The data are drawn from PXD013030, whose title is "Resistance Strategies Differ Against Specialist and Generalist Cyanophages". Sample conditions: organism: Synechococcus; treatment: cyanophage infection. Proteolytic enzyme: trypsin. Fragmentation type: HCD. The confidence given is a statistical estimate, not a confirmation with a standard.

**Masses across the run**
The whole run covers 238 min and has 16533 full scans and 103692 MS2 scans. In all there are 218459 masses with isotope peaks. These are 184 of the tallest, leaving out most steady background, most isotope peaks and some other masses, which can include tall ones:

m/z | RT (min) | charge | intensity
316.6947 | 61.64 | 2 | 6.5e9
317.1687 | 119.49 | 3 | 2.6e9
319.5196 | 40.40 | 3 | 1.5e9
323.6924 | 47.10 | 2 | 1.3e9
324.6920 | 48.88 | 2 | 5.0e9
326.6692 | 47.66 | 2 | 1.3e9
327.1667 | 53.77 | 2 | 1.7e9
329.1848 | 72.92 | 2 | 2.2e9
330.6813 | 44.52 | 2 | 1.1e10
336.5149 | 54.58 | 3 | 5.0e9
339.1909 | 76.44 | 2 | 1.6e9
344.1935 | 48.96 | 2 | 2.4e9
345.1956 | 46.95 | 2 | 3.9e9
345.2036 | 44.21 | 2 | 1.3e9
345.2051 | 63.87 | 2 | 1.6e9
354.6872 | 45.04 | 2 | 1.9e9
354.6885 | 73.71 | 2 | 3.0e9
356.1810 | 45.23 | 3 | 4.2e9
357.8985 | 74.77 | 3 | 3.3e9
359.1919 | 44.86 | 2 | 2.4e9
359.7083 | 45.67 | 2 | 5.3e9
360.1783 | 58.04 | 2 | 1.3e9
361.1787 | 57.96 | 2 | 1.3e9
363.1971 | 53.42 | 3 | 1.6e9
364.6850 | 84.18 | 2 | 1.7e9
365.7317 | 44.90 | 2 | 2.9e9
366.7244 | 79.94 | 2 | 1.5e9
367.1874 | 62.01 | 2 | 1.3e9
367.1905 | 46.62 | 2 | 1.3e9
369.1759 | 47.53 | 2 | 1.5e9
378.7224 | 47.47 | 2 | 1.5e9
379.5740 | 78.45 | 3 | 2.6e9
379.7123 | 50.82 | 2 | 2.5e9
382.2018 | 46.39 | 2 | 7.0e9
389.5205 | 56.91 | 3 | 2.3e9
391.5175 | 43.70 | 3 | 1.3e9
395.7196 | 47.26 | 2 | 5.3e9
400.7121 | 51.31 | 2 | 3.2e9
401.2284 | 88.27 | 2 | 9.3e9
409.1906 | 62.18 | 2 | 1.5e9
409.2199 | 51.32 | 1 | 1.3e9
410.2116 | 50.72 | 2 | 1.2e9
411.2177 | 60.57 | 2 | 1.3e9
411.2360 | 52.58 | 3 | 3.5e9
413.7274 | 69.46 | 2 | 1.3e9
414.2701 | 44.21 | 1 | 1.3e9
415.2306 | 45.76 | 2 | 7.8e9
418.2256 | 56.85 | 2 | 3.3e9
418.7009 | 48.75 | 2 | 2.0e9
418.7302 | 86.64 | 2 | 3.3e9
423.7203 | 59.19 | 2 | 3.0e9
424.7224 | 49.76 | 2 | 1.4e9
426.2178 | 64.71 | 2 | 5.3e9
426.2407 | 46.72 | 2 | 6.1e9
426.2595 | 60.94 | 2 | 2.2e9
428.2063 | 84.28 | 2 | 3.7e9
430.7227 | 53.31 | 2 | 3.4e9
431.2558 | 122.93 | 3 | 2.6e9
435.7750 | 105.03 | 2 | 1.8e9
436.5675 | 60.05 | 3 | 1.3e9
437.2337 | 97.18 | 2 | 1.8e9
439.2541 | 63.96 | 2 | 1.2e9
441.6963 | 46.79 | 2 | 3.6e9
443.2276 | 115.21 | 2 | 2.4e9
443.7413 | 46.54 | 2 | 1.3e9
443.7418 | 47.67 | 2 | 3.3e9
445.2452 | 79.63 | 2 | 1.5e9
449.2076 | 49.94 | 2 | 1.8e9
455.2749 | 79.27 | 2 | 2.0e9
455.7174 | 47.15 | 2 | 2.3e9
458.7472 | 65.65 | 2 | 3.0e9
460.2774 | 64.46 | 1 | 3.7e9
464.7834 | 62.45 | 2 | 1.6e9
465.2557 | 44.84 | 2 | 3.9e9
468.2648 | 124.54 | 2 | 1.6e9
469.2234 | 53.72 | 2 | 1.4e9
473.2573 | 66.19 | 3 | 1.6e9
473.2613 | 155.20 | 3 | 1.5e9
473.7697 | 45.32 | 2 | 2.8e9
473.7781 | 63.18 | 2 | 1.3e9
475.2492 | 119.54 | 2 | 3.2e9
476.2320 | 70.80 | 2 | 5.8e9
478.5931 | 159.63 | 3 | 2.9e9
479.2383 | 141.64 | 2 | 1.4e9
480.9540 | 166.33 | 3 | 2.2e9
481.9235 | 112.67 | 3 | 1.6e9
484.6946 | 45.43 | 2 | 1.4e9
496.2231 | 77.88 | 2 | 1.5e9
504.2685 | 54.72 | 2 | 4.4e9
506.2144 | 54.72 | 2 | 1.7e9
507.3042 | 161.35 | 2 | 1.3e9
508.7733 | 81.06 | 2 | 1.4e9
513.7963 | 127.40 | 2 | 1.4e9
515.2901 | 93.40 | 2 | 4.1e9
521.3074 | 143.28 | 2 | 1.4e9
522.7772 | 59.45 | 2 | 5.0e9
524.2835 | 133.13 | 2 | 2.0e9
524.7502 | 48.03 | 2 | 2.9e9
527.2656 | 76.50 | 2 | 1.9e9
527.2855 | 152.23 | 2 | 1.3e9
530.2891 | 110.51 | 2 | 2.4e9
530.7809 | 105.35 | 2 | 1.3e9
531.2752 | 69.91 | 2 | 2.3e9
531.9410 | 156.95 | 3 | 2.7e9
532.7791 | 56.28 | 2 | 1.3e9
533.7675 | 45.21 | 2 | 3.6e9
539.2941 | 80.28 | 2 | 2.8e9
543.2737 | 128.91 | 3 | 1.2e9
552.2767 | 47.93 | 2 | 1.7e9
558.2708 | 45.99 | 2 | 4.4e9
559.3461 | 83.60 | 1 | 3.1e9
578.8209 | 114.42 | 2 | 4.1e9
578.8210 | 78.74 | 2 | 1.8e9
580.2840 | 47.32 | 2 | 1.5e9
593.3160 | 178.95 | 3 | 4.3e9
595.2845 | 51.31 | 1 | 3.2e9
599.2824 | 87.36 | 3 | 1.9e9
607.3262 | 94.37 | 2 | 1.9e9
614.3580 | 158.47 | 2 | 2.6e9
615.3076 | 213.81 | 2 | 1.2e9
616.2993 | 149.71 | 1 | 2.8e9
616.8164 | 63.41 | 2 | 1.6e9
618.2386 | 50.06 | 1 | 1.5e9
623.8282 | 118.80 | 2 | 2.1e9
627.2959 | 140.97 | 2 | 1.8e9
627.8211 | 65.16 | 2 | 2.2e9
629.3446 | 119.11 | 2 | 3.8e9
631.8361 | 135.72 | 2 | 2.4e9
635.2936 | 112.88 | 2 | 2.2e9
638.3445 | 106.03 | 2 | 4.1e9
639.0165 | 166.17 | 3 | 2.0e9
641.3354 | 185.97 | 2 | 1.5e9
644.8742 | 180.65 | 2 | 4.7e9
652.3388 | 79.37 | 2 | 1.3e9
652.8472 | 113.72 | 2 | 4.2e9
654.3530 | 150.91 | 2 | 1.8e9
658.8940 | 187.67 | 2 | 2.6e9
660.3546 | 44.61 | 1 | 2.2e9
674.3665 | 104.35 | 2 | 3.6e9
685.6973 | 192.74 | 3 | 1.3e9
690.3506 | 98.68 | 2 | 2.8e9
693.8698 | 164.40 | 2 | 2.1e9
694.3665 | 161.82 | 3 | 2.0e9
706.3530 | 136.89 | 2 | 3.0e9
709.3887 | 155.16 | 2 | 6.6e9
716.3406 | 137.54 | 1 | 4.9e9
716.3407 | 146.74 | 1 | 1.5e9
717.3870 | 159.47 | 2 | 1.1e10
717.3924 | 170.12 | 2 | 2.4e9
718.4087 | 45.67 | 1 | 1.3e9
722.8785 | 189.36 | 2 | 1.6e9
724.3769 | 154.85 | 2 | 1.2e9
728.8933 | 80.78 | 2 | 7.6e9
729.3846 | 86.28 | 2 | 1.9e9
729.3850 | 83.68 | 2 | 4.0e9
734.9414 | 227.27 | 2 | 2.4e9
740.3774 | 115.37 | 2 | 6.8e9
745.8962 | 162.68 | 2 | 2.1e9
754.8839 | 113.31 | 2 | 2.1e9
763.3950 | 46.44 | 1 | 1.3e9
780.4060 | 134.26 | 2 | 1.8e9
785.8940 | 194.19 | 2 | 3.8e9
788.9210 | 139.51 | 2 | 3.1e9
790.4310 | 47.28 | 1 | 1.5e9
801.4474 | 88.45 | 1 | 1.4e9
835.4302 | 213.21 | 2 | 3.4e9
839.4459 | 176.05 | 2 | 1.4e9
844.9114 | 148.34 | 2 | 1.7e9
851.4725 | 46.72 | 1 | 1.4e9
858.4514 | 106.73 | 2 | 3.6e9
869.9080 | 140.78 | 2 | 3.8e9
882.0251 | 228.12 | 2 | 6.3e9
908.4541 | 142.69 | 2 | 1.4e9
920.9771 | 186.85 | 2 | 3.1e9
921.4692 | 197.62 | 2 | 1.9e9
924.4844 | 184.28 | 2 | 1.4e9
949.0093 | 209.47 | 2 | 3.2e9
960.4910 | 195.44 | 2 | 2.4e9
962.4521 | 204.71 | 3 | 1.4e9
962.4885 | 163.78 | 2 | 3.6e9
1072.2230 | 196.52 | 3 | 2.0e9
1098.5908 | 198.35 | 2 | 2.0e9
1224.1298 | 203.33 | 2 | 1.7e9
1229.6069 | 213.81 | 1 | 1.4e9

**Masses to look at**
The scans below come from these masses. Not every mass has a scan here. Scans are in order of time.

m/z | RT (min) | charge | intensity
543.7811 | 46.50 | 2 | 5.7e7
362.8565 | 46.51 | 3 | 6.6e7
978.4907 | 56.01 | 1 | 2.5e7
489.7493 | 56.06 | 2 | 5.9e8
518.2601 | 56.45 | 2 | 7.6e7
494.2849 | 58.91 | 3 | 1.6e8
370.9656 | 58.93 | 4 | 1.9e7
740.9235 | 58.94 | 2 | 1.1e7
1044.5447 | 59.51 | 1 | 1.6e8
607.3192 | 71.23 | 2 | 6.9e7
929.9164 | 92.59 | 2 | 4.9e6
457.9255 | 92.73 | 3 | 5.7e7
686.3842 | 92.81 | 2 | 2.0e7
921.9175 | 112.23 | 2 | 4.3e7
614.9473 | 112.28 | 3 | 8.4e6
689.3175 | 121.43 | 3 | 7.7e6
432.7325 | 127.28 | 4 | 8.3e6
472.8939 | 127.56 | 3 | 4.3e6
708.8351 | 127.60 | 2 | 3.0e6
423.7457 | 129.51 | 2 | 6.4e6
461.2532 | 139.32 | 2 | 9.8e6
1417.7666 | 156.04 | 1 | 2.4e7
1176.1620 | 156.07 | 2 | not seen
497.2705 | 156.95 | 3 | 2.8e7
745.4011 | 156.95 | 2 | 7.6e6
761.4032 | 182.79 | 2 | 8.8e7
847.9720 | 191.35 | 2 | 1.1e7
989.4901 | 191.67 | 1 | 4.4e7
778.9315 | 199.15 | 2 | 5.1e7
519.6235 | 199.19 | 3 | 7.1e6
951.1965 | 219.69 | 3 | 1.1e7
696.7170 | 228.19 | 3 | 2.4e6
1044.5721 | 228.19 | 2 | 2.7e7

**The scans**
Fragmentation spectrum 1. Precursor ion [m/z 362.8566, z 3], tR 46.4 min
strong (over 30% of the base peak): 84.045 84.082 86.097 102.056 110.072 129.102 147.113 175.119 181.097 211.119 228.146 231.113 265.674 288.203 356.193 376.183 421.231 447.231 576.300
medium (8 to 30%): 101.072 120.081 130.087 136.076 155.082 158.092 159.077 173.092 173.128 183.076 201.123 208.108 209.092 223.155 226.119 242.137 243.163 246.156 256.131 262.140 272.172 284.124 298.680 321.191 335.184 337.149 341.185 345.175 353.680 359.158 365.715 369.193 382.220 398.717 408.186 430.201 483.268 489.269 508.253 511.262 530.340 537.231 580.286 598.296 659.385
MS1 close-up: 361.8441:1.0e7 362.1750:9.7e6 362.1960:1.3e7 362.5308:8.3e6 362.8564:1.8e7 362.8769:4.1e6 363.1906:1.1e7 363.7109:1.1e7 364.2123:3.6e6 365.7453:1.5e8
Candidate peptides:
  ARPGESLNDK | 99%
Fragment assignments: 84.045 imm. E-H2O, 84.082 imm. K-NH3, 86.097 imm. L/I, 102.056 imm. E, 129.102 y1-H2O, 130.087 y1-NH3, 147.113 y1, 211.119 b2-NH3, 228.146 b2, 262.140 y2, 284.124 internal-PGE, 356.193 b7(2+), 359.158 y3-NH3, 376.183 y3, 382.220 b4, 483.268 a5, 489.269 y4, 511.262 b5, 576.300 y5, 580.286 b6-H2O, 598.296 b6

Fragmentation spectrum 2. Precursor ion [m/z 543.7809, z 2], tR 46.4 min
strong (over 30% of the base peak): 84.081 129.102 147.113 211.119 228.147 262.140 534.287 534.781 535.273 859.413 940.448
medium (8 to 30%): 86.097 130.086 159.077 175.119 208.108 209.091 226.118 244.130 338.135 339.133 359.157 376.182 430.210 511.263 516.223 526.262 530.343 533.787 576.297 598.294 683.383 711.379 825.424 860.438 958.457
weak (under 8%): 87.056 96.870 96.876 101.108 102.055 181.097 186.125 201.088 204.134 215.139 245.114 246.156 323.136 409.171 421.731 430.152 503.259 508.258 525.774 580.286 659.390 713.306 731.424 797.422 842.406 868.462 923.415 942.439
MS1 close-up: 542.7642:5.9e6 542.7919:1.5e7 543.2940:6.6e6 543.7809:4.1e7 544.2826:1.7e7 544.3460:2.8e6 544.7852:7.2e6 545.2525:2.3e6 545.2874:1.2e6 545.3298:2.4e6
The same neutral mass as scan 1, in a different charge state and at about the same time. Shared peaks include scan 1's b2, b5, b6, y1, y2, y3 and y5.
Candidate peptides:
  ARPGESLNDK | 99%
Fragment assignments: 84.081 imm. K-NH3, 86.097 imm. L/I, 87.056 imm. N, 101.108 imm. K, 102.055 imm. E, 129.102 y1-H2O, 130.086 y1-NH3, 147.113 y1, 211.119 b2-NH3, 228.147 b2, 244.130 y2-H2O, 245.114 y2-NH3, 262.140 y2, 359.157 y3-NH3, 376.182 y3, 430.210 y8(2+), 508.258 y9(2+), 511.263 b5, 534.781 precursor-H2O(2+), 535.273 precursor-NH3(2+), 576.297 y5, 580.286 b6-H2O, 598.294 b6, 683.383 a7, 711.379 b7, 797.422 a8, 825.424 b8, 859.413 y8, 923.415 b9-NH3, 940.448 b9

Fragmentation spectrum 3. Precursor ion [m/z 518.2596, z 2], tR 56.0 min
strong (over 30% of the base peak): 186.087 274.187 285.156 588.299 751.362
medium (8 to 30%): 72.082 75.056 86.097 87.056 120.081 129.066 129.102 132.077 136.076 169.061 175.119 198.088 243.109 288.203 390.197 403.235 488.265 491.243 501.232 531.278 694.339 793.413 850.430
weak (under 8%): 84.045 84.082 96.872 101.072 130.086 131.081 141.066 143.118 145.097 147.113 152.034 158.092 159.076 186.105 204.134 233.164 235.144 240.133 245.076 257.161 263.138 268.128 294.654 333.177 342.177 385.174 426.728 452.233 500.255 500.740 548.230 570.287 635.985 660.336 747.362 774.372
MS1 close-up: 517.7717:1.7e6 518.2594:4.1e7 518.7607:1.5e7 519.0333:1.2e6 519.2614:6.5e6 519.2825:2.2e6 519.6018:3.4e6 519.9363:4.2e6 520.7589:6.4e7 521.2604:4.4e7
Candidate peptides:
  GQVYPTGE[Carbamidomethyl]K | 75%
  another sequence or form | 25%
Fragment assignments: 72.082 imm. V, 84.045 imm. Q-NH3, 84.082 imm. K-NH3, 101.072 imm. Q, 129.102 y1-H2O, 130.086 y1-NH3, 131.081 internal-TG-CO, 136.076 imm. Y, 141.066 internal-TG-H2O, 147.113 y1, 158.092 a2, 159.076 internal-TG, 169.061 b2-NH3, 186.087 b2, 235.144 internal-VY-CO, 257.161 a3, 263.138 internal-VY, 268.128 b3-NH3, 285.156 b3, 294.654 y5(2+), 333.177 y2, 390.197 y3, 491.243 y4, 570.287 y5-H2O, 588.299 y5, 751.362 y6, 850.430 y7

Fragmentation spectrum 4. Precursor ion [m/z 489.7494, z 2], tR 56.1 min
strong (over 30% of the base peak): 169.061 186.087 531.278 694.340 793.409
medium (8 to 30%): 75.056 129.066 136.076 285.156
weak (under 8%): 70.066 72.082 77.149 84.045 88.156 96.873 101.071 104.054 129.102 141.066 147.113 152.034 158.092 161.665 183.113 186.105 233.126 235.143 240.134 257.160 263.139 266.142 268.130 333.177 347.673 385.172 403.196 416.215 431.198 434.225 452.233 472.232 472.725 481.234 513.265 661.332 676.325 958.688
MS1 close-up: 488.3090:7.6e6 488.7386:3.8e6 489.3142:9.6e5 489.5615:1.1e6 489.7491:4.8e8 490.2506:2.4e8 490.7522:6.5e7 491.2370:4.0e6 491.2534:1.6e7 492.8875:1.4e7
Candidate peptides:
  GQVYPTGEK | 99%
Fragment assignments: 70.066 imm. P, 72.082 imm. V, 84.045 imm. E-H2O, 101.071 imm. Q, 129.102 y1-H2O, 136.076 imm. Y, 147.113 y1, 158.092 a2, 169.061 b2-NH3, 186.087 b2, 235.143 internal-VY-CO, 257.160 a3, 263.139 internal-VY, 266.142 y5(2+), 268.130 b3-NH3, 285.156 b3, 333.177 y3, 347.673 y6(2+), 385.172 internal-PTGE, 416.215 y4-H2O, 434.225 y4, 452.233 y8-H2O(2+), 481.234 precursor-NH3(2+), 513.265 y5-H2O, 531.278 y5, 676.325 y6-H2O, 694.340 y6, 793.409 y7

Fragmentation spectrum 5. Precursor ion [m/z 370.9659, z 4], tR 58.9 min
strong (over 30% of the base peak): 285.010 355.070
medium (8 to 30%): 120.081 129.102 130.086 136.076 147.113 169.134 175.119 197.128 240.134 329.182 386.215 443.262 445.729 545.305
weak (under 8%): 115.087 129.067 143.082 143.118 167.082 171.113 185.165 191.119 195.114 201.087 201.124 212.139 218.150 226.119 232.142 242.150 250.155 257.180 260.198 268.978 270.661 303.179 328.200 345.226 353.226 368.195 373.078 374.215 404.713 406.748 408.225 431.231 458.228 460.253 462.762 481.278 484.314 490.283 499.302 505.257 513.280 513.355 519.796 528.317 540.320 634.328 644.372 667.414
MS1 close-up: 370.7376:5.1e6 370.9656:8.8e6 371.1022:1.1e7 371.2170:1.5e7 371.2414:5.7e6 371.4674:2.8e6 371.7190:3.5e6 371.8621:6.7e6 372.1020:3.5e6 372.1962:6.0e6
Candidate peptides:
  KEILKAEEPPQAK | 99%
Fragment assignments: 129.102 y1-H2O, 130.086 y1-NH3, 147.113 y1, 201.124 y2-NH3, 218.150 y2, 240.134 b2-H2O, 270.661 y5(2+), 328.200 y3-H2O, 329.182 y3-NH3, 406.748 b7(2+), 443.262 y4, 484.314 b4, 519.796 b9(2+), 540.320 y5

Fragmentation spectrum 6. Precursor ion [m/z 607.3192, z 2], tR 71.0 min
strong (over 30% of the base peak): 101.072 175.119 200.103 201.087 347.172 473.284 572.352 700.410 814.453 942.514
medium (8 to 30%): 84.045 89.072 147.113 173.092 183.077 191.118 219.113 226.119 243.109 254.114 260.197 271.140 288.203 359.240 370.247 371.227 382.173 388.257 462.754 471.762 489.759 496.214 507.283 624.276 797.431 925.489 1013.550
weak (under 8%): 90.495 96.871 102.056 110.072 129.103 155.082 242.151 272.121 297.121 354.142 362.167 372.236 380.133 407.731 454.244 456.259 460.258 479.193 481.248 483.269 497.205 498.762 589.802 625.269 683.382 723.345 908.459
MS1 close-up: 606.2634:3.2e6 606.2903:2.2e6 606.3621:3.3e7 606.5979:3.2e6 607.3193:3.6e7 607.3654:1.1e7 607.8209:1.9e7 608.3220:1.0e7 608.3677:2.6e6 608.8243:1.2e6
Candidate peptides:
  EAAQNQVNALR | 99%
Fragment assignments: 84.045 imm. E-H2O, 101.072 imm. Q, 102.056 a1, 173.092 a2, 175.119 y1, 183.077 b2-H2O, 200.103 internal-AQ, 201.087 b2, 243.109 internal-QN, 254.114 b3-H2O, 271.140 internal-AAQ, 272.121 b3, 288.203 y2, 359.240 y3, 382.173 b4-H2O, 407.731 y7(2+), 456.259 y4-NH3, 471.762 y8(2+), 473.284 y4, 496.214 b5-H2O, 497.205 b5-NH3, 498.762 y9-NH3(2+), 507.283 y9(2+), 572.352 y5, 624.276 b6-H2O, 683.382 y6-NH3, 700.410 y6, 723.345 b7-H2O, 797.431 y7-NH3, 814.453 y7, 925.489 y8-NH3, 942.514 y8, 1013.550 y9

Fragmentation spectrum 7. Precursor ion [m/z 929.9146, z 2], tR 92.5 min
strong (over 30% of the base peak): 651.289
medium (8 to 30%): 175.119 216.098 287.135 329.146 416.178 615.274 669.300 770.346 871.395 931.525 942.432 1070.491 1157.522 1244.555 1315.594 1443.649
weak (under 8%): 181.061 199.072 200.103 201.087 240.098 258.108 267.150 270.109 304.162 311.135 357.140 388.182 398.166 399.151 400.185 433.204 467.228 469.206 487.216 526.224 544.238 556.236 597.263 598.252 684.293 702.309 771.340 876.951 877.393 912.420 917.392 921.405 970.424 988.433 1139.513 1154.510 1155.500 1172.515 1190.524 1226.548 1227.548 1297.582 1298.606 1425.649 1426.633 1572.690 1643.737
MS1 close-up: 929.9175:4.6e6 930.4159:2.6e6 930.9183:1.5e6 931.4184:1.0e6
Candidate peptides:
  SQAEQASSQATTW[Oxidation]YER | 90%
Fragment assignments: 175.119 y1, 199.072 b2-NH3, 200.103 internal-QA, 201.087 internal-AE, 216.098 b2, 240.098 internal-EQ-H2O, 258.108 internal-EQ, 270.109 b3-NH3, 287.135 b3, 304.162 y2, 311.135 internal-QAE-H2O, 329.146 internal-QAE, 388.182 a4, 398.166 b4-H2O, 399.151 b4-NH3, 400.185 internal-AEQA, 416.178 b4, 467.228 y3, 526.224 b5-H2O, 544.238 b5, 597.263 b6-H2O, 598.252 b6-NH3, 615.274 b6, 651.289 y4-H2O, 669.300 y4, 684.293 b7-H2O, 702.309 b7, 770.346 y5, 871.395 y6, 877.393 y15-H2O(2+), 917.392 b9, 921.405 precursor-NH3(2+), 942.432 y7, 970.424 b10-H2O, 988.433 b10, 1070.491 y8, 1139.513 y9-H2O, 1157.522 y9, 1172.515 b12-H2O, 1190.524 b12, 1226.548 y10-H2O, 1227.548 y10-H2O+i, 1244.555 y10, 1297.582 y11-H2O, 1315.594 y11, 1425.649 y12-H2O, 1426.633 y12-NH3, 1443.649 y12, 1572.690 y13, 1643.737 y14

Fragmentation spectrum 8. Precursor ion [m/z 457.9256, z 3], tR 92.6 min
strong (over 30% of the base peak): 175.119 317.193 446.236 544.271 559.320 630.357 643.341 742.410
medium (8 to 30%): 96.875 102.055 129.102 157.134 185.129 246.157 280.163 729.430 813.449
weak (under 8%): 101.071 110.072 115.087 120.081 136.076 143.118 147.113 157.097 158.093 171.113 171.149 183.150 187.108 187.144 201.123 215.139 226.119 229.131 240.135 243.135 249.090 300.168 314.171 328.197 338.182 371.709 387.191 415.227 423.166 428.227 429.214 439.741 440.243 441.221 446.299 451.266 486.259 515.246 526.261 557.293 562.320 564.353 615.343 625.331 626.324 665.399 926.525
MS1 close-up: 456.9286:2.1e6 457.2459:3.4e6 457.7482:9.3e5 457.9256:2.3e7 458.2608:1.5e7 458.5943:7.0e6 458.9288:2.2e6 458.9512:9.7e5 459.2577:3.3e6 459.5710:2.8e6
Candidate peptides:
  KQASEVVALEAAR | 99%
Fragment assignments: 101.071 imm. Q, 102.055 imm. E, 143.118 internal-VA-CO, 157.134 internal-AL-CO, 158.093 y1-NH3, 171.113 internal-VA, 175.119 y1, 185.129 internal-AL, 215.139 internal-LE-CO, 229.131 y2-NH3, 240.135 b2-NH3, 243.135 internal-LE, 246.157 y2, 280.163 y5(2+), 300.168 y3-NH3, 314.171 internal-ALE, 317.193 y3, 328.197 b3, 371.709 b7(2+), 415.227 b4, 428.227 y4-H2O, 446.236 y4, 526.261 b5-H2O, 544.271 b5, 559.320 y5, 615.343 a6, 625.331 b6-H2O, 630.357 y6, 643.341 b6, 729.430 y7, 742.410 b7, 813.449 b8, 926.525 b9

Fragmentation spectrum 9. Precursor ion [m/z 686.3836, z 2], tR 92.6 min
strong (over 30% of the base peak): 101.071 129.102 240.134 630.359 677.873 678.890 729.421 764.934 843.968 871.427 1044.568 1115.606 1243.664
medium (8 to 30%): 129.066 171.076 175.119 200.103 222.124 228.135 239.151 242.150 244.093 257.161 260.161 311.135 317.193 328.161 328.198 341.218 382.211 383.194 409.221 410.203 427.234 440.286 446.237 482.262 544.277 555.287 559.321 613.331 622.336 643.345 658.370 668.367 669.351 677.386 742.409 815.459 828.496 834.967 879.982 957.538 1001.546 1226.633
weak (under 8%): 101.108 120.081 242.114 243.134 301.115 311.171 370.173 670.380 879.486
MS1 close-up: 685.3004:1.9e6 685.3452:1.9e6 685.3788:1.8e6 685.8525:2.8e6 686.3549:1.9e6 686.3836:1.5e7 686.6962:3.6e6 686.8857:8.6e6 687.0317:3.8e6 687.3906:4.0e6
Same neutral mass as scan 8, in a different charge state and at about the same time. Shared peaks include that scan's b6, b7, y1, y3, y4, y5, y6 and y7.
Candidate peptides:
  KQASEVVALEAAR | 99%
Fragment assignments: 101.071 imm. Q, 101.108 a1, 175.119 y1, 200.103 internal-QA, 239.151 b2-H2O, 240.134 b2-NH3, 243.134 internal-LE, 257.161 b2, 311.171 b3-NH3, 317.193 y3, 328.198 b3, 446.237 y4, 544.277 b5, 559.321 y5, 613.331 y6-NH3, 622.336 y12(2+), 630.359 y6, 643.345 b6, 677.873 precursor-NH3(2+), 729.421 y7, 742.409 b7, 828.496 y8, 957.538 y9, 1044.568 y10, 1115.606 y11, 1226.633 y12-NH3, 1243.664 y12

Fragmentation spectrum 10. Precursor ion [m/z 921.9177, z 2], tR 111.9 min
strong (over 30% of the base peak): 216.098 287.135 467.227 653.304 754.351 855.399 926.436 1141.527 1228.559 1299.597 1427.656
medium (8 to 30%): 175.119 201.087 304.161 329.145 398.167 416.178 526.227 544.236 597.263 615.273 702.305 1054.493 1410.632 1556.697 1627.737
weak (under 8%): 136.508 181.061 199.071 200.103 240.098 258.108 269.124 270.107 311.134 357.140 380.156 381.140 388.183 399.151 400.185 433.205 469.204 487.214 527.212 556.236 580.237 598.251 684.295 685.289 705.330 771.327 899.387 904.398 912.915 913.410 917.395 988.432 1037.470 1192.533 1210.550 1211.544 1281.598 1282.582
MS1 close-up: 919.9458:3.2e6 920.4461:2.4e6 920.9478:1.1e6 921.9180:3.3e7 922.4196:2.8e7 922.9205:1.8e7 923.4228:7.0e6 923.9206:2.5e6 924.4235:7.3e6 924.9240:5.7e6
Compared with scan 7, the neutral mass is about 15.99 Da lighter. Recurring here: that scan's b5, b6, b7, b9, b10, y1, y2 and y3. Moved by the same mass: that scan's y4 to 653.304, y5 to 754.351, y6 to 855.399, y7 to 926.436, y8 to 1054.493.
Candidate peptides:
  SQAEQASSQATTWYER | 99%
Fragment assignments: 175.119 y1, 199.071 b2-NH3, 200.103 internal-QA, 201.087 internal-AE, 216.098 b2, 240.098 internal-EQ-H2O, 258.108 internal-EQ, 269.124 b3-H2O, 270.107 b3-NH3, 287.135 b3, 304.161 y2, 311.134 internal-QAE-H2O, 329.145 internal-QAE, 388.183 a4, 398.167 b4-H2O, 399.151 b4-NH3, 400.185 internal-AEQA, 416.178 b4, 467.227 y3, 526.227 b5-H2O, 527.212 b5-NH3, 544.236 b5, 580.237 internal-TWYE, 597.263 b6-H2O, 598.251 b6-NH3, 615.273 b6, 653.304 y4, 684.295 b7-H2O, 702.305 b7, 705.330 y12-H2O(2+), 754.351 y5, 771.327 b8-H2O, 855.399 y6, 899.387 b9-H2O, 912.915 precursor-H2O(2+), 913.410 precursor-NH3(2+), 917.395 b9, 926.436 y7, 988.432 b10, 1037.470 y8-NH3, 1054.493 y8, 1141.527 y9, 1210.550 y10-H2O, 1211.544 y10-H2O+i, 1228.559 y10, 1299.597 y11, 1410.632 y12-NH3, 1427.656 y12, 1556.697 y13, 1627.737 y14

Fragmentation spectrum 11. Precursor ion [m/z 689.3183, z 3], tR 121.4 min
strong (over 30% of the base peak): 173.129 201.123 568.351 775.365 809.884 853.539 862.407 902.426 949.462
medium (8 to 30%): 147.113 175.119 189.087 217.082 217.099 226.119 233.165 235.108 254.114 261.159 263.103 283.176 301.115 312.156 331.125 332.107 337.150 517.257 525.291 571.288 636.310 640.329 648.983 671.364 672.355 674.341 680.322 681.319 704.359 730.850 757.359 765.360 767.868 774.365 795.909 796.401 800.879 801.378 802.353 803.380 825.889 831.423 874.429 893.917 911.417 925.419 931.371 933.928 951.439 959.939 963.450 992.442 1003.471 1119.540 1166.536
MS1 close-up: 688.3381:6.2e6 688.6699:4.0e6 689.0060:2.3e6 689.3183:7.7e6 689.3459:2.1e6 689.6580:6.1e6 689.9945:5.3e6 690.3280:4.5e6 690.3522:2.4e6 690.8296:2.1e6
Candidate peptides:
  FDGQASVFNHTPESPNYR | 99%
Fragment assignments: 175.119 y1, 235.108 a2, 263.103 b2, 301.115 internal-DGQ, 636.310 y5, 681.319 y11(2+), 730.850 y12(2+), 765.360 y6, 774.365 y13(2+), 800.879 y14-H2O(2+), 801.378 y14-NH3(2+), 809.884 y14(2+), 862.407 y7, 893.917 y16-NH3(2+), 902.426 y16(2+), 959.939 y17(2+), 963.450 y8

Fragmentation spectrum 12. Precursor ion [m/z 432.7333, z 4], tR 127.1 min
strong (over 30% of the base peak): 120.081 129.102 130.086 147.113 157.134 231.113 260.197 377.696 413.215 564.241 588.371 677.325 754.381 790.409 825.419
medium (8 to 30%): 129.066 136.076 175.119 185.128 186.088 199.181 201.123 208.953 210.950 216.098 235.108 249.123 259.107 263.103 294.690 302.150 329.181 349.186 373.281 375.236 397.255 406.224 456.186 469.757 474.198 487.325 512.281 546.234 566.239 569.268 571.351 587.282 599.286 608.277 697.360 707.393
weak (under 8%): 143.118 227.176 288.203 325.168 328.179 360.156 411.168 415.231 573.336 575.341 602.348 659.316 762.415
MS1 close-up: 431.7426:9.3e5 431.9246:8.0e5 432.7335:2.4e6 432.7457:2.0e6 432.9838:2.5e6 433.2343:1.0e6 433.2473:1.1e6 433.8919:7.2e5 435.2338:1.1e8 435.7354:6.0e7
Candidate peptides:
  ERYDILLAGGQDHLK | 99%
Fragment assignments: 129.066 internal-AG, 129.102 y1-H2O, 130.086 y1-NH3, 136.076 imm. Y, 147.113 y1, 157.134 internal-LA-CO, 185.128 internal-LA, 186.088 internal-GQ, 199.181 internal-IL-CO, 227.176 internal-IL, 260.197 y2, 349.186 y6(2+), 377.696 y7(2+), 397.255 y3, 413.215 y8(2+), 469.757 y9(2+), 512.281 y4, 546.234 b4-H2O, 564.241 b4, 659.316 b5-H2O, 677.325 b5, 697.360 y6, 754.381 y7, 762.415 a6, 790.409 b6, 825.419 y8

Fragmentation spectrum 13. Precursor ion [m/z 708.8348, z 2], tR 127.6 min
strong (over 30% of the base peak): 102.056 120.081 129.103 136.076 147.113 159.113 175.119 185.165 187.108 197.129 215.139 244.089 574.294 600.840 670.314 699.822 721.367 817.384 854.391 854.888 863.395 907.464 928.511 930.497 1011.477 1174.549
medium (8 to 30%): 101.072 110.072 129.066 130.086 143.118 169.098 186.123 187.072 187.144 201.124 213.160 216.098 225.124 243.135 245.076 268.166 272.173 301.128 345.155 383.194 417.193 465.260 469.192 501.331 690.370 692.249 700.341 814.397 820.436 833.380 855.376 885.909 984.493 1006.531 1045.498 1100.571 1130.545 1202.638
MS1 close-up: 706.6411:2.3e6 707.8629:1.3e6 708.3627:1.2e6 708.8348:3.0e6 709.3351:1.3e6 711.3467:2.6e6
Candidate peptides:
  EIEDLFEEHQK | 99%
Fragment assignments: 101.072 imm. Q, 102.056 a1, 110.072 imm. H, 120.081 imm. F, 129.103 y1-H2O, 130.086 y1-NH3, 147.113 y1, 215.139 a2, 225.124 b2-H2O, 243.135 b2, 469.192 b4-H2O, 670.314 y5, 817.384 y6, 1045.498 y8, 1174.549 y9

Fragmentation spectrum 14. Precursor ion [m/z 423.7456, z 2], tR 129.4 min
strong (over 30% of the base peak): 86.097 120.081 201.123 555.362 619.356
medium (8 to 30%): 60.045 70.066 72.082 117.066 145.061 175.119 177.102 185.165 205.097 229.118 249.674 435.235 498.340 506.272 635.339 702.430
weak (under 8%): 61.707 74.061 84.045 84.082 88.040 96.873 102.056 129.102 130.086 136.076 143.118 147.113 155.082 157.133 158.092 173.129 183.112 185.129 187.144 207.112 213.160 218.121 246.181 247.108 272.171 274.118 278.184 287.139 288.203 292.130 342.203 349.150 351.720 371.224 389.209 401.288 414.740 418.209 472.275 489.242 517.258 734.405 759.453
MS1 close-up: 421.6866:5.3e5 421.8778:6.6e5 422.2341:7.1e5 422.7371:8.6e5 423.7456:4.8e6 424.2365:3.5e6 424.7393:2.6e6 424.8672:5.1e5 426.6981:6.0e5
Candidate peptides:
  SGFGPLIR | 99%
Fragment assignments: 60.045 a1, 70.066 imm. P, 86.097 imm. L/I, 117.066 a2, 120.081 imm. F, 145.061 b2, 155.082 internal-GP, 158.092 y1-NH3, 175.119 y1, 177.102 internal-GF-CO, 205.097 internal-GF, 249.674 y4(2+), 274.118 b3-H2O, 278.184 y5(2+), 288.203 y2, 292.130 b3, 349.150 b4, 351.720 y6(2+), 401.288 y3, 414.740 precursor-H2O(2+), 498.340 y4, 555.362 y5, 702.430 y6, 759.453 y7

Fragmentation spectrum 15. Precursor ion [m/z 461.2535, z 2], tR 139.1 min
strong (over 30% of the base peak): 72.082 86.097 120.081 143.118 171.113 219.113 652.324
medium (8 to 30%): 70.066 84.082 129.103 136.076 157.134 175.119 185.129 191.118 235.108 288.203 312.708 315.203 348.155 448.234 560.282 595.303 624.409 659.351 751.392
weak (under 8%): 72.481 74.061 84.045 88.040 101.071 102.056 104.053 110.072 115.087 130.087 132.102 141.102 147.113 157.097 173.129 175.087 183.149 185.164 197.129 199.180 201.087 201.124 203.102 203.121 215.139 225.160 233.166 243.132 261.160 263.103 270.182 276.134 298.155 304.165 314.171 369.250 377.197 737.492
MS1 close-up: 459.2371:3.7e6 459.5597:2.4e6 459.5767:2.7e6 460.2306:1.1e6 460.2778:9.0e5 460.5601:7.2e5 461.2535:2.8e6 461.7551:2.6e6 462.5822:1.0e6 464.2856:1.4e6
Candidate peptides:
  GLVGFAAMR | 99%
Fragment assignments: 72.082 imm. V, 86.097 imm. L/I, 104.053 imm. M, 120.081 imm. F, 129.103 internal-VG-CO, 143.118 a2, 157.097 internal-VG, 171.113 b2, 175.119 y1, 191.118 internal-FA-CO, 219.113 internal-FA, 270.182 b3, 276.134 internal-GFA, 298.155 y5(2+), 304.165 internal-VGF, 377.197 y3, 448.234 y4, 595.303 y5, 652.324 y6, 751.392 y7

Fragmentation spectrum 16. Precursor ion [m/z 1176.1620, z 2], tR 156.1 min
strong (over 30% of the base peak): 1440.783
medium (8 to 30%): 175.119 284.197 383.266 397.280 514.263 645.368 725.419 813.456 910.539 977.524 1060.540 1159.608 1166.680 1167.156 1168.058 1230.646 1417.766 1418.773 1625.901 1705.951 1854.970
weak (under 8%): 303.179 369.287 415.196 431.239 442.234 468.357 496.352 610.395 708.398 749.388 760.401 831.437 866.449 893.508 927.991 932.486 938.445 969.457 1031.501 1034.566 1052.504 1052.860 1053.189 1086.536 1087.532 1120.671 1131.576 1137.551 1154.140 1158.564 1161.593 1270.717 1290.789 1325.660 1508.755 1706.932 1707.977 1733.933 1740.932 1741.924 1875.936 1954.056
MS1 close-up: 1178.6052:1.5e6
Candidate peptides:
  IGLIVNDGKPLAVQTADTIQQR as its M+1 isotope | 99%
Fragment assignments: 175.119 y1, 284.197 b3, 303.179 y2, 369.287 a4, 383.266 internal-GLIV, 397.280 b4, 415.196 internal-NDGK, 431.239 y3, 442.234 internal-IVND, 468.357 a5, 496.352 b5, 610.395 b6, 645.368 y5, 708.398 b7-NH3, 725.419 b7, 760.401 y6, 813.456 y15(2+), 831.437 y7, 893.508 b9-NH3, 910.539 b9, 927.991 y17(2+), 932.486 y8, 977.524 y18(2+), 1060.540 y9, 1120.671 b11, 1159.608 y10, 1167.156 precursor-NH3(2+), 1230.646 y11, 1290.789 b13, 1440.783 y13, 1625.901 y15, 1705.951 b17, 1740.932 y16, 1741.924 y16+i, 1854.970 y17, 1954.056 y18

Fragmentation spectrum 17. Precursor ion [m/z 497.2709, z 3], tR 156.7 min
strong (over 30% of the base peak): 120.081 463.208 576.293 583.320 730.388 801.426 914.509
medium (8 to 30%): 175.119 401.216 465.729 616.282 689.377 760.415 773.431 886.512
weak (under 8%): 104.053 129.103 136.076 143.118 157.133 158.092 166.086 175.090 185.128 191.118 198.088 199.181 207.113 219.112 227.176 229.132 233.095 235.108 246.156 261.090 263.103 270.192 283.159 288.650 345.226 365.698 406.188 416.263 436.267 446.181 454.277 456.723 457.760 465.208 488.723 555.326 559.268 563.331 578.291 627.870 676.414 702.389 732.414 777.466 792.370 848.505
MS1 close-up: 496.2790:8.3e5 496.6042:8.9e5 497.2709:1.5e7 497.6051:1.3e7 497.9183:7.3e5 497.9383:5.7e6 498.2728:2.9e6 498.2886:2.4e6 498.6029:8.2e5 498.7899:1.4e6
Candidate peptides:
  RLPSEFALLGC[Carbamidomethyl]AR | 99%
Fragment assignments: 120.081 imm. F, 157.133 internal-AL-CO, 158.092 y1-NH3, 175.119 y1, 185.128 internal-AL, 191.118 internal-FA-CO, 199.181 internal-LL-CO, 219.112 internal-FA, 227.176 internal-LL, 229.132 y2-NH3, 246.156 y2, 270.192 b2, 283.159 b5-H2O(2+), 288.650 y5(2+), 365.698 b6(2+), 401.216 b7(2+), 406.188 y3, 436.267 b4-H2O, 446.181 y4-NH3, 454.277 b4, 457.760 b8(2+), 463.208 y4, 555.326 a5, 559.268 y5-NH3, 576.293 y5, 583.320 b5, 689.377 y6, 702.389 a6, 730.388 b6, 760.415 y7, 773.431 a7, 801.426 b7, 886.512 a8, 914.509 b8

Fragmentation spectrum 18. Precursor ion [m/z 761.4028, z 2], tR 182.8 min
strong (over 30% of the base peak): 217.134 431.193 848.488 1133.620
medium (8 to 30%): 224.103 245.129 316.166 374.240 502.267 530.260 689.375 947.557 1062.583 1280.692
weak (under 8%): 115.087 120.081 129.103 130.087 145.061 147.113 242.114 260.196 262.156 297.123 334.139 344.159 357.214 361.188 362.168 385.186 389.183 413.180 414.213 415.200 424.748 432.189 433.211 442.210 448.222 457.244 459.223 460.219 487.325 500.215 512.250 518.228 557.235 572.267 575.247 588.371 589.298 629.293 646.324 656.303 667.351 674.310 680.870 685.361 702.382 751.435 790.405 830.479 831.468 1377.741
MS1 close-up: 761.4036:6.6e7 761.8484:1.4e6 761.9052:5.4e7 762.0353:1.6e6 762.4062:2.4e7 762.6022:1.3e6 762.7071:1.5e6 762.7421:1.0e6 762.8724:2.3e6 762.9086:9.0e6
Candidate peptides:
  GSPFADVPYTINLK | 99%
Fragment assignments: 120.081 imm. F, 129.103 y1-H2O, 130.087 y1-NH3, 145.061 b2, 147.113 y1, 217.134 internal-PF-CO, 224.103 b3-H2O, 242.114 b3, 245.129 internal-PF, 260.196 y2, 316.166 internal-PFA, 334.139 internal-FAD, 357.214 y3-NH3, 361.188 a4, 374.240 y3, 389.183 b4, 424.748 y7(2+), 431.193 internal-PFAD, 433.211 internal-FADV, 442.210 b5-H2O, 460.219 b5, 487.325 y4, 530.260 internal-PFADV, 557.235 b6-H2O, 575.247 b6, 588.371 y5, 589.298 internal-PYTIN, 646.324 a7, 656.303 b7-H2O, 674.310 b7, 689.375 y12(2+), 702.382 internal-PYTINL, 751.435 y6, 830.479 y7-H2O, 831.468 y7-NH3, 848.488 y7, 947.557 y8, 1062.583 y9, 1133.620 y10, 1280.692 y11, 1377.741 y12

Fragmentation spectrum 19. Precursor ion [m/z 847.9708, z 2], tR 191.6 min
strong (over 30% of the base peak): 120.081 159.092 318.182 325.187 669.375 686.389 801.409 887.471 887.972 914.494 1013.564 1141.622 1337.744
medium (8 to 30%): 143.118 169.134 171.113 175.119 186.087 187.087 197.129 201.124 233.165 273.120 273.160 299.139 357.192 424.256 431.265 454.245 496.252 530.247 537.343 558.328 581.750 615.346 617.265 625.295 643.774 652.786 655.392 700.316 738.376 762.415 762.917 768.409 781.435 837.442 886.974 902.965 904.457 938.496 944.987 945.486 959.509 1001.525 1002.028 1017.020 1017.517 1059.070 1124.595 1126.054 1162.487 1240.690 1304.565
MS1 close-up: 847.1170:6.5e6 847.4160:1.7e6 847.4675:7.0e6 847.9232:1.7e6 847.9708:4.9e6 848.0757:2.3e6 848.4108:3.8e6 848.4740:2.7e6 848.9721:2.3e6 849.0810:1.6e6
Candidate peptides:
  LGWPVQVLDAGPSNIK as its M+1 isotope | 99%
Fragment assignments: 143.118 a2, 159.092 imm. W, 171.113 b2, 325.187 internal-PVQ, 357.192 b3, 424.256 internal-PVQV, 454.245 b4, 537.343 internal-PVQVL, 558.328 y5, 615.346 y6, 669.375 y13(2+), 686.389 y7, 762.415 y14(2+), 762.917 y14(2+)+i, 801.409 y8, 914.494 y9, 1013.564 y10, 1124.595 y11-NH3, 1141.622 y11, 1240.690 y12, 1337.744 y13

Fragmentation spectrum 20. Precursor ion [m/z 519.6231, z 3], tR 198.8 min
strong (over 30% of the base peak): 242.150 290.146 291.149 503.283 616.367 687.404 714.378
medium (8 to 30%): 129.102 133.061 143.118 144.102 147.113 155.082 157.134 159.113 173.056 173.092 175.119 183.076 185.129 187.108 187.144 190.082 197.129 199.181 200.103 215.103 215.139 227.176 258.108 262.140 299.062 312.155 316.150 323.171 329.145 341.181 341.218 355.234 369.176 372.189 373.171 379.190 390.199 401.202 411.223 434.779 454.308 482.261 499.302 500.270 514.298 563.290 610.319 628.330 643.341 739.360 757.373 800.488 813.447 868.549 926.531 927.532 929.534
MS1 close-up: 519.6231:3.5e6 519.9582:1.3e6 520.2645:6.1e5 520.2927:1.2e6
Candidate peptides:
  VDTLAQELALLQDK | 99%
Fragment assignments: 129.102 y1-H2O, 147.113 y1, 157.134 internal-LA-CO, 185.129 internal-LA, 187.108 a2, 187.144 internal-TL-CO, 197.129 internal-TL-H2O, 199.181 internal-LL-CO, 200.103 internal-AQ, 215.103 b2, 215.139 internal-TL, 227.176 internal-LL, 242.150 internal-LQ, 258.108 internal-QE, 262.140 y2, 316.150 b3, 329.145 internal-AQE, 355.234 internal-LLQ, 372.189 y3-H2O, 373.171 y3-NH3, 390.199 y3, 401.202 internal-DTLA, 411.223 b4-H2O, 482.261 b5-H2O, 500.270 b5, 503.283 y4, 610.319 b6-H2O, 616.367 y5, 628.330 b6, 687.404 y6, 739.360 b7-H2O, 757.373 b7, 800.488 y7, 929.534 y8

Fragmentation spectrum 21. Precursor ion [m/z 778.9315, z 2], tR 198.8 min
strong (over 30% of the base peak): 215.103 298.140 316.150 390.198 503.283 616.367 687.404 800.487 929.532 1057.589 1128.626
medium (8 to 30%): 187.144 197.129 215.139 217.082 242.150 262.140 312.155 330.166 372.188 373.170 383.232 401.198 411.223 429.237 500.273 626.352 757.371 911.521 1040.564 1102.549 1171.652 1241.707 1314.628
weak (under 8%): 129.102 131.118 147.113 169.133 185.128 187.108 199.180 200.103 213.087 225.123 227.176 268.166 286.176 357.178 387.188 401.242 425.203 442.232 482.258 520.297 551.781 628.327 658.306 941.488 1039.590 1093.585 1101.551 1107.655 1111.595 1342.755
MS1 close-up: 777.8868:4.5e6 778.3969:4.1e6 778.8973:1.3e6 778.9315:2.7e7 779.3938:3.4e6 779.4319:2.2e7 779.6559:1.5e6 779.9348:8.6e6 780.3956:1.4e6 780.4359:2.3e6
Same neutral mass as scan 20, in a different charge state and at about the same time. The peaks in common include that scan's y1, y2, y3, y4, y5, y6, y7 and y8.
Candidate peptides:
  VDTLAQELALLQDK | 99%
Fragment assignments: 129.102 y1-H2O, 147.113 y1, 185.128 internal-LA, 187.108 a2, 187.144 internal-TL-CO, 197.129 internal-TL-H2O, 199.180 internal-LL-CO, 200.103 internal-AQ, 215.103 b2, 215.139 internal-TL, 217.082 internal-DT, 227.176 internal-LL, 242.150 internal-LQ, 262.140 y2, 268.166 internal-TLA-H2O, 286.176 internal-TLA, 298.140 b3-H2O, 312.155 internal-DTL-H2O, 316.150 b3, 330.166 internal-DTL, 357.178 internal-LQD, 372.188 y3-H2O, 373.170 y3-NH3, 390.198 y3, 401.242 a4, 411.223 b4-H2O, 429.237 b4, 442.232 internal-LAQE, 482.258 b5-H2O, 500.273 b5, 503.283 y4, 520.297 y9-H2O(2+), 616.367 y5, 628.327 b6, 687.404 y6, 757.371 b7, 800.487 y7, 911.521 y8-H2O, 929.532 y8, 941.488 b9, 1040.564 y9-NH3, 1057.589 y9, 1111.595 y10-NH3, 1128.626 y10, 1241.707 y11, 1342.755 y12

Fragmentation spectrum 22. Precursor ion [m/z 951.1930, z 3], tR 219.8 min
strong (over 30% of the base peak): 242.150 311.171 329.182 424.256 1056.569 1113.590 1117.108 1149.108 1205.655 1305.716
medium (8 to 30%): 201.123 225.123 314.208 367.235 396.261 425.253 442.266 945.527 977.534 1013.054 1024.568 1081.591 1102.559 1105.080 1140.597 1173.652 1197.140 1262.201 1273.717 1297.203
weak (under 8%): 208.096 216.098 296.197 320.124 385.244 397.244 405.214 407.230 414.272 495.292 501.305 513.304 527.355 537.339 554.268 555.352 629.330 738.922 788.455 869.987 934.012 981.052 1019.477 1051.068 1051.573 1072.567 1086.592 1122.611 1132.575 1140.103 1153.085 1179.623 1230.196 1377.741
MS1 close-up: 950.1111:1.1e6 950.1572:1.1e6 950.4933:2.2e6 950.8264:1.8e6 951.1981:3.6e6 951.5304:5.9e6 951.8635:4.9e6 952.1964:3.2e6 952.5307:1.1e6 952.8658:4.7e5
Candidate peptides:
  LQSILANSASQYVFQLSTRPM[Oxidation]LLVR | 99%
Fragment assignments: 201.123 internal-SI, 216.098 internal-QS, 225.123 b2-NH3, 242.150 b2, 296.197 internal-SIL-H2O, 311.171 b3-H2O, 314.208 internal-SIL, 329.182 b3, 385.244 internal-SILA, 414.272 a4, 424.256 b4-H2O, 442.266 b4, 501.305 y8(2+), 527.355 a5, 537.339 b5-H2O, 555.352 b5, 738.922 y12(2+), 788.455 y13(2+), 869.987 y14(2+), 934.012 y15(2+), 945.527 y16-CH4SO(2+), 977.534 y16(2+), 981.052 y17-CH4SO(2+), 1013.054 y17(2+), 1024.568 y18-CH4SO(2+), 1056.569 y18(2+), 1105.080 y19-NH3(2+), 1113.590 b11, 1117.108 y20-CH4SO(2+), 1140.103 y20-H2O(2+), 1140.597 y20-NH3(2+), 1149.108 y20(2+), 1173.652 y21-CH4SO(2+), 1197.140 y21-NH3(2+), 1205.655 y21(2+), 1230.196 y22-CH4SO(2+), 1262.201 y22(2+), 1273.717 y23-CH4SO(2+), 1297.203 y23-NH3(2+), 1305.716 y23(2+)

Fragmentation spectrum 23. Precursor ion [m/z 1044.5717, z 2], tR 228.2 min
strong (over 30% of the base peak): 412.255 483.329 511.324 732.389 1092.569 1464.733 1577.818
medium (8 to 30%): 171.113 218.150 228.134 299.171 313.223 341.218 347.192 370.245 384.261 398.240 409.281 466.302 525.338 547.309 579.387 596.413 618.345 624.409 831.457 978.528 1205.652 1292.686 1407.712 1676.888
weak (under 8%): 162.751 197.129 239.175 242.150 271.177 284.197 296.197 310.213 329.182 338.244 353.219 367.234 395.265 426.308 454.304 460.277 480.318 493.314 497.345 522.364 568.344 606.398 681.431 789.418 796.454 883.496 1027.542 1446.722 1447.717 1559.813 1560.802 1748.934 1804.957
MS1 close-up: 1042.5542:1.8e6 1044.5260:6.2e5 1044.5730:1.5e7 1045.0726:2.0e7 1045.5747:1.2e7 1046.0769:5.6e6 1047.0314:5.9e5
Candidate peptides:
  GLLGAVLGDSINFVNASLEAK | 99%
Fragment assignments: 171.113 b2, 218.150 y2, 228.134 internal-IN, 242.150 internal-LGA, 284.197 b3, 313.223 a4, 329.182 y3-H2O, 341.218 b4, 347.192 y3, 384.261 a5, 412.255 b5, 460.277 y4, 483.329 a6, 493.314 b6-H2O, 511.324 b6, 547.309 y5, 596.413 a7, 606.398 b7-H2O, 618.345 y6, 624.409 b7, 681.431 b8, 732.389 y7, 789.418 y15(2+), 796.454 b9, 831.457 y8, 883.496 b10, 978.528 y9, 1092.569 y10, 1205.652 y11, 1292.686 y12, 1407.712 y13, 1446.722 y14-H2O, 1447.717 y14-NH3, 1464.733 y14, 1559.813 y15-H2O, 1560.802 y15-NH3, 1577.818 y15, 1676.888 y16, 1804.957 y18

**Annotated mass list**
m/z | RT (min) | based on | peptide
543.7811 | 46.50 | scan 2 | ARPGESLNDK
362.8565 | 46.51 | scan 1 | ARPGESLNDK
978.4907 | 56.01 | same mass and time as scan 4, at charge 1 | GQVYPTGEK
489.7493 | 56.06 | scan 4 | GQVYPTGEK
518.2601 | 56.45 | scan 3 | GQVYPTGE[Carbamidomethyl]K (uncertain)
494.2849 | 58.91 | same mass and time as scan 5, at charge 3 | KEILKAEEPPQAK
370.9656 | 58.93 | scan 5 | KEILKAEEPPQAK
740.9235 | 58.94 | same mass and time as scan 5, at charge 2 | KEILKAEEPPQAK
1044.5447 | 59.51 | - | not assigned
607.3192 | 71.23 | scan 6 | EAAQNQVNALR
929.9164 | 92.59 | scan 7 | SQAEQASSQATTW[Oxidation]YER
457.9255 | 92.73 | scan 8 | KQASEVVALEAAR
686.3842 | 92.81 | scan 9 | KQASEVVALEAAR
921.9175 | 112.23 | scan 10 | SQAEQASSQATTWYER
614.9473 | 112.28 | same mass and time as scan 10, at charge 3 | SQAEQASSQATTWYER
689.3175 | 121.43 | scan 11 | FDGQASVFNHTPESPNYR
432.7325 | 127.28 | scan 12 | ERYDILLAGGQDHLK
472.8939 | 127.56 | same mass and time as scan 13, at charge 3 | EIEDLFEEHQK
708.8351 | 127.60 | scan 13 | EIEDLFEEHQK
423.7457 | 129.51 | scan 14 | SGFGPLIR
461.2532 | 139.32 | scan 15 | GLVGFAAMR
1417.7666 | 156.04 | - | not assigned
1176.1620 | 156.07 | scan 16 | IGLIVNDGKPLAVQTADTIQQR as its M+1 isotope
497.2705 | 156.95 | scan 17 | RLPSEFALLGC[Carbamidomethyl]AR
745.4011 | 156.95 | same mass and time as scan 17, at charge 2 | RLPSEFALLGC[Carbamidomethyl]AR
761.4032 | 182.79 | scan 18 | GSPFADVPYTINLK
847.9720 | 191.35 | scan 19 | LGWPVQVLDAGPSNIK as its M+1 isotope
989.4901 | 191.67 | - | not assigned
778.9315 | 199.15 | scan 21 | VDTLAQELALLQDK
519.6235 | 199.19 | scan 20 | VDTLAQELALLQDK
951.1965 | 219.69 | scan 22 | LQSILANSASQYVFQLSTRPM[Oxidation]LLVR
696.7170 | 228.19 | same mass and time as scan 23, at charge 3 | GLLGAVLGDSINFVNASLEAK
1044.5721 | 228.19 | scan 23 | GLLGAVLGDSINFVNASLEAK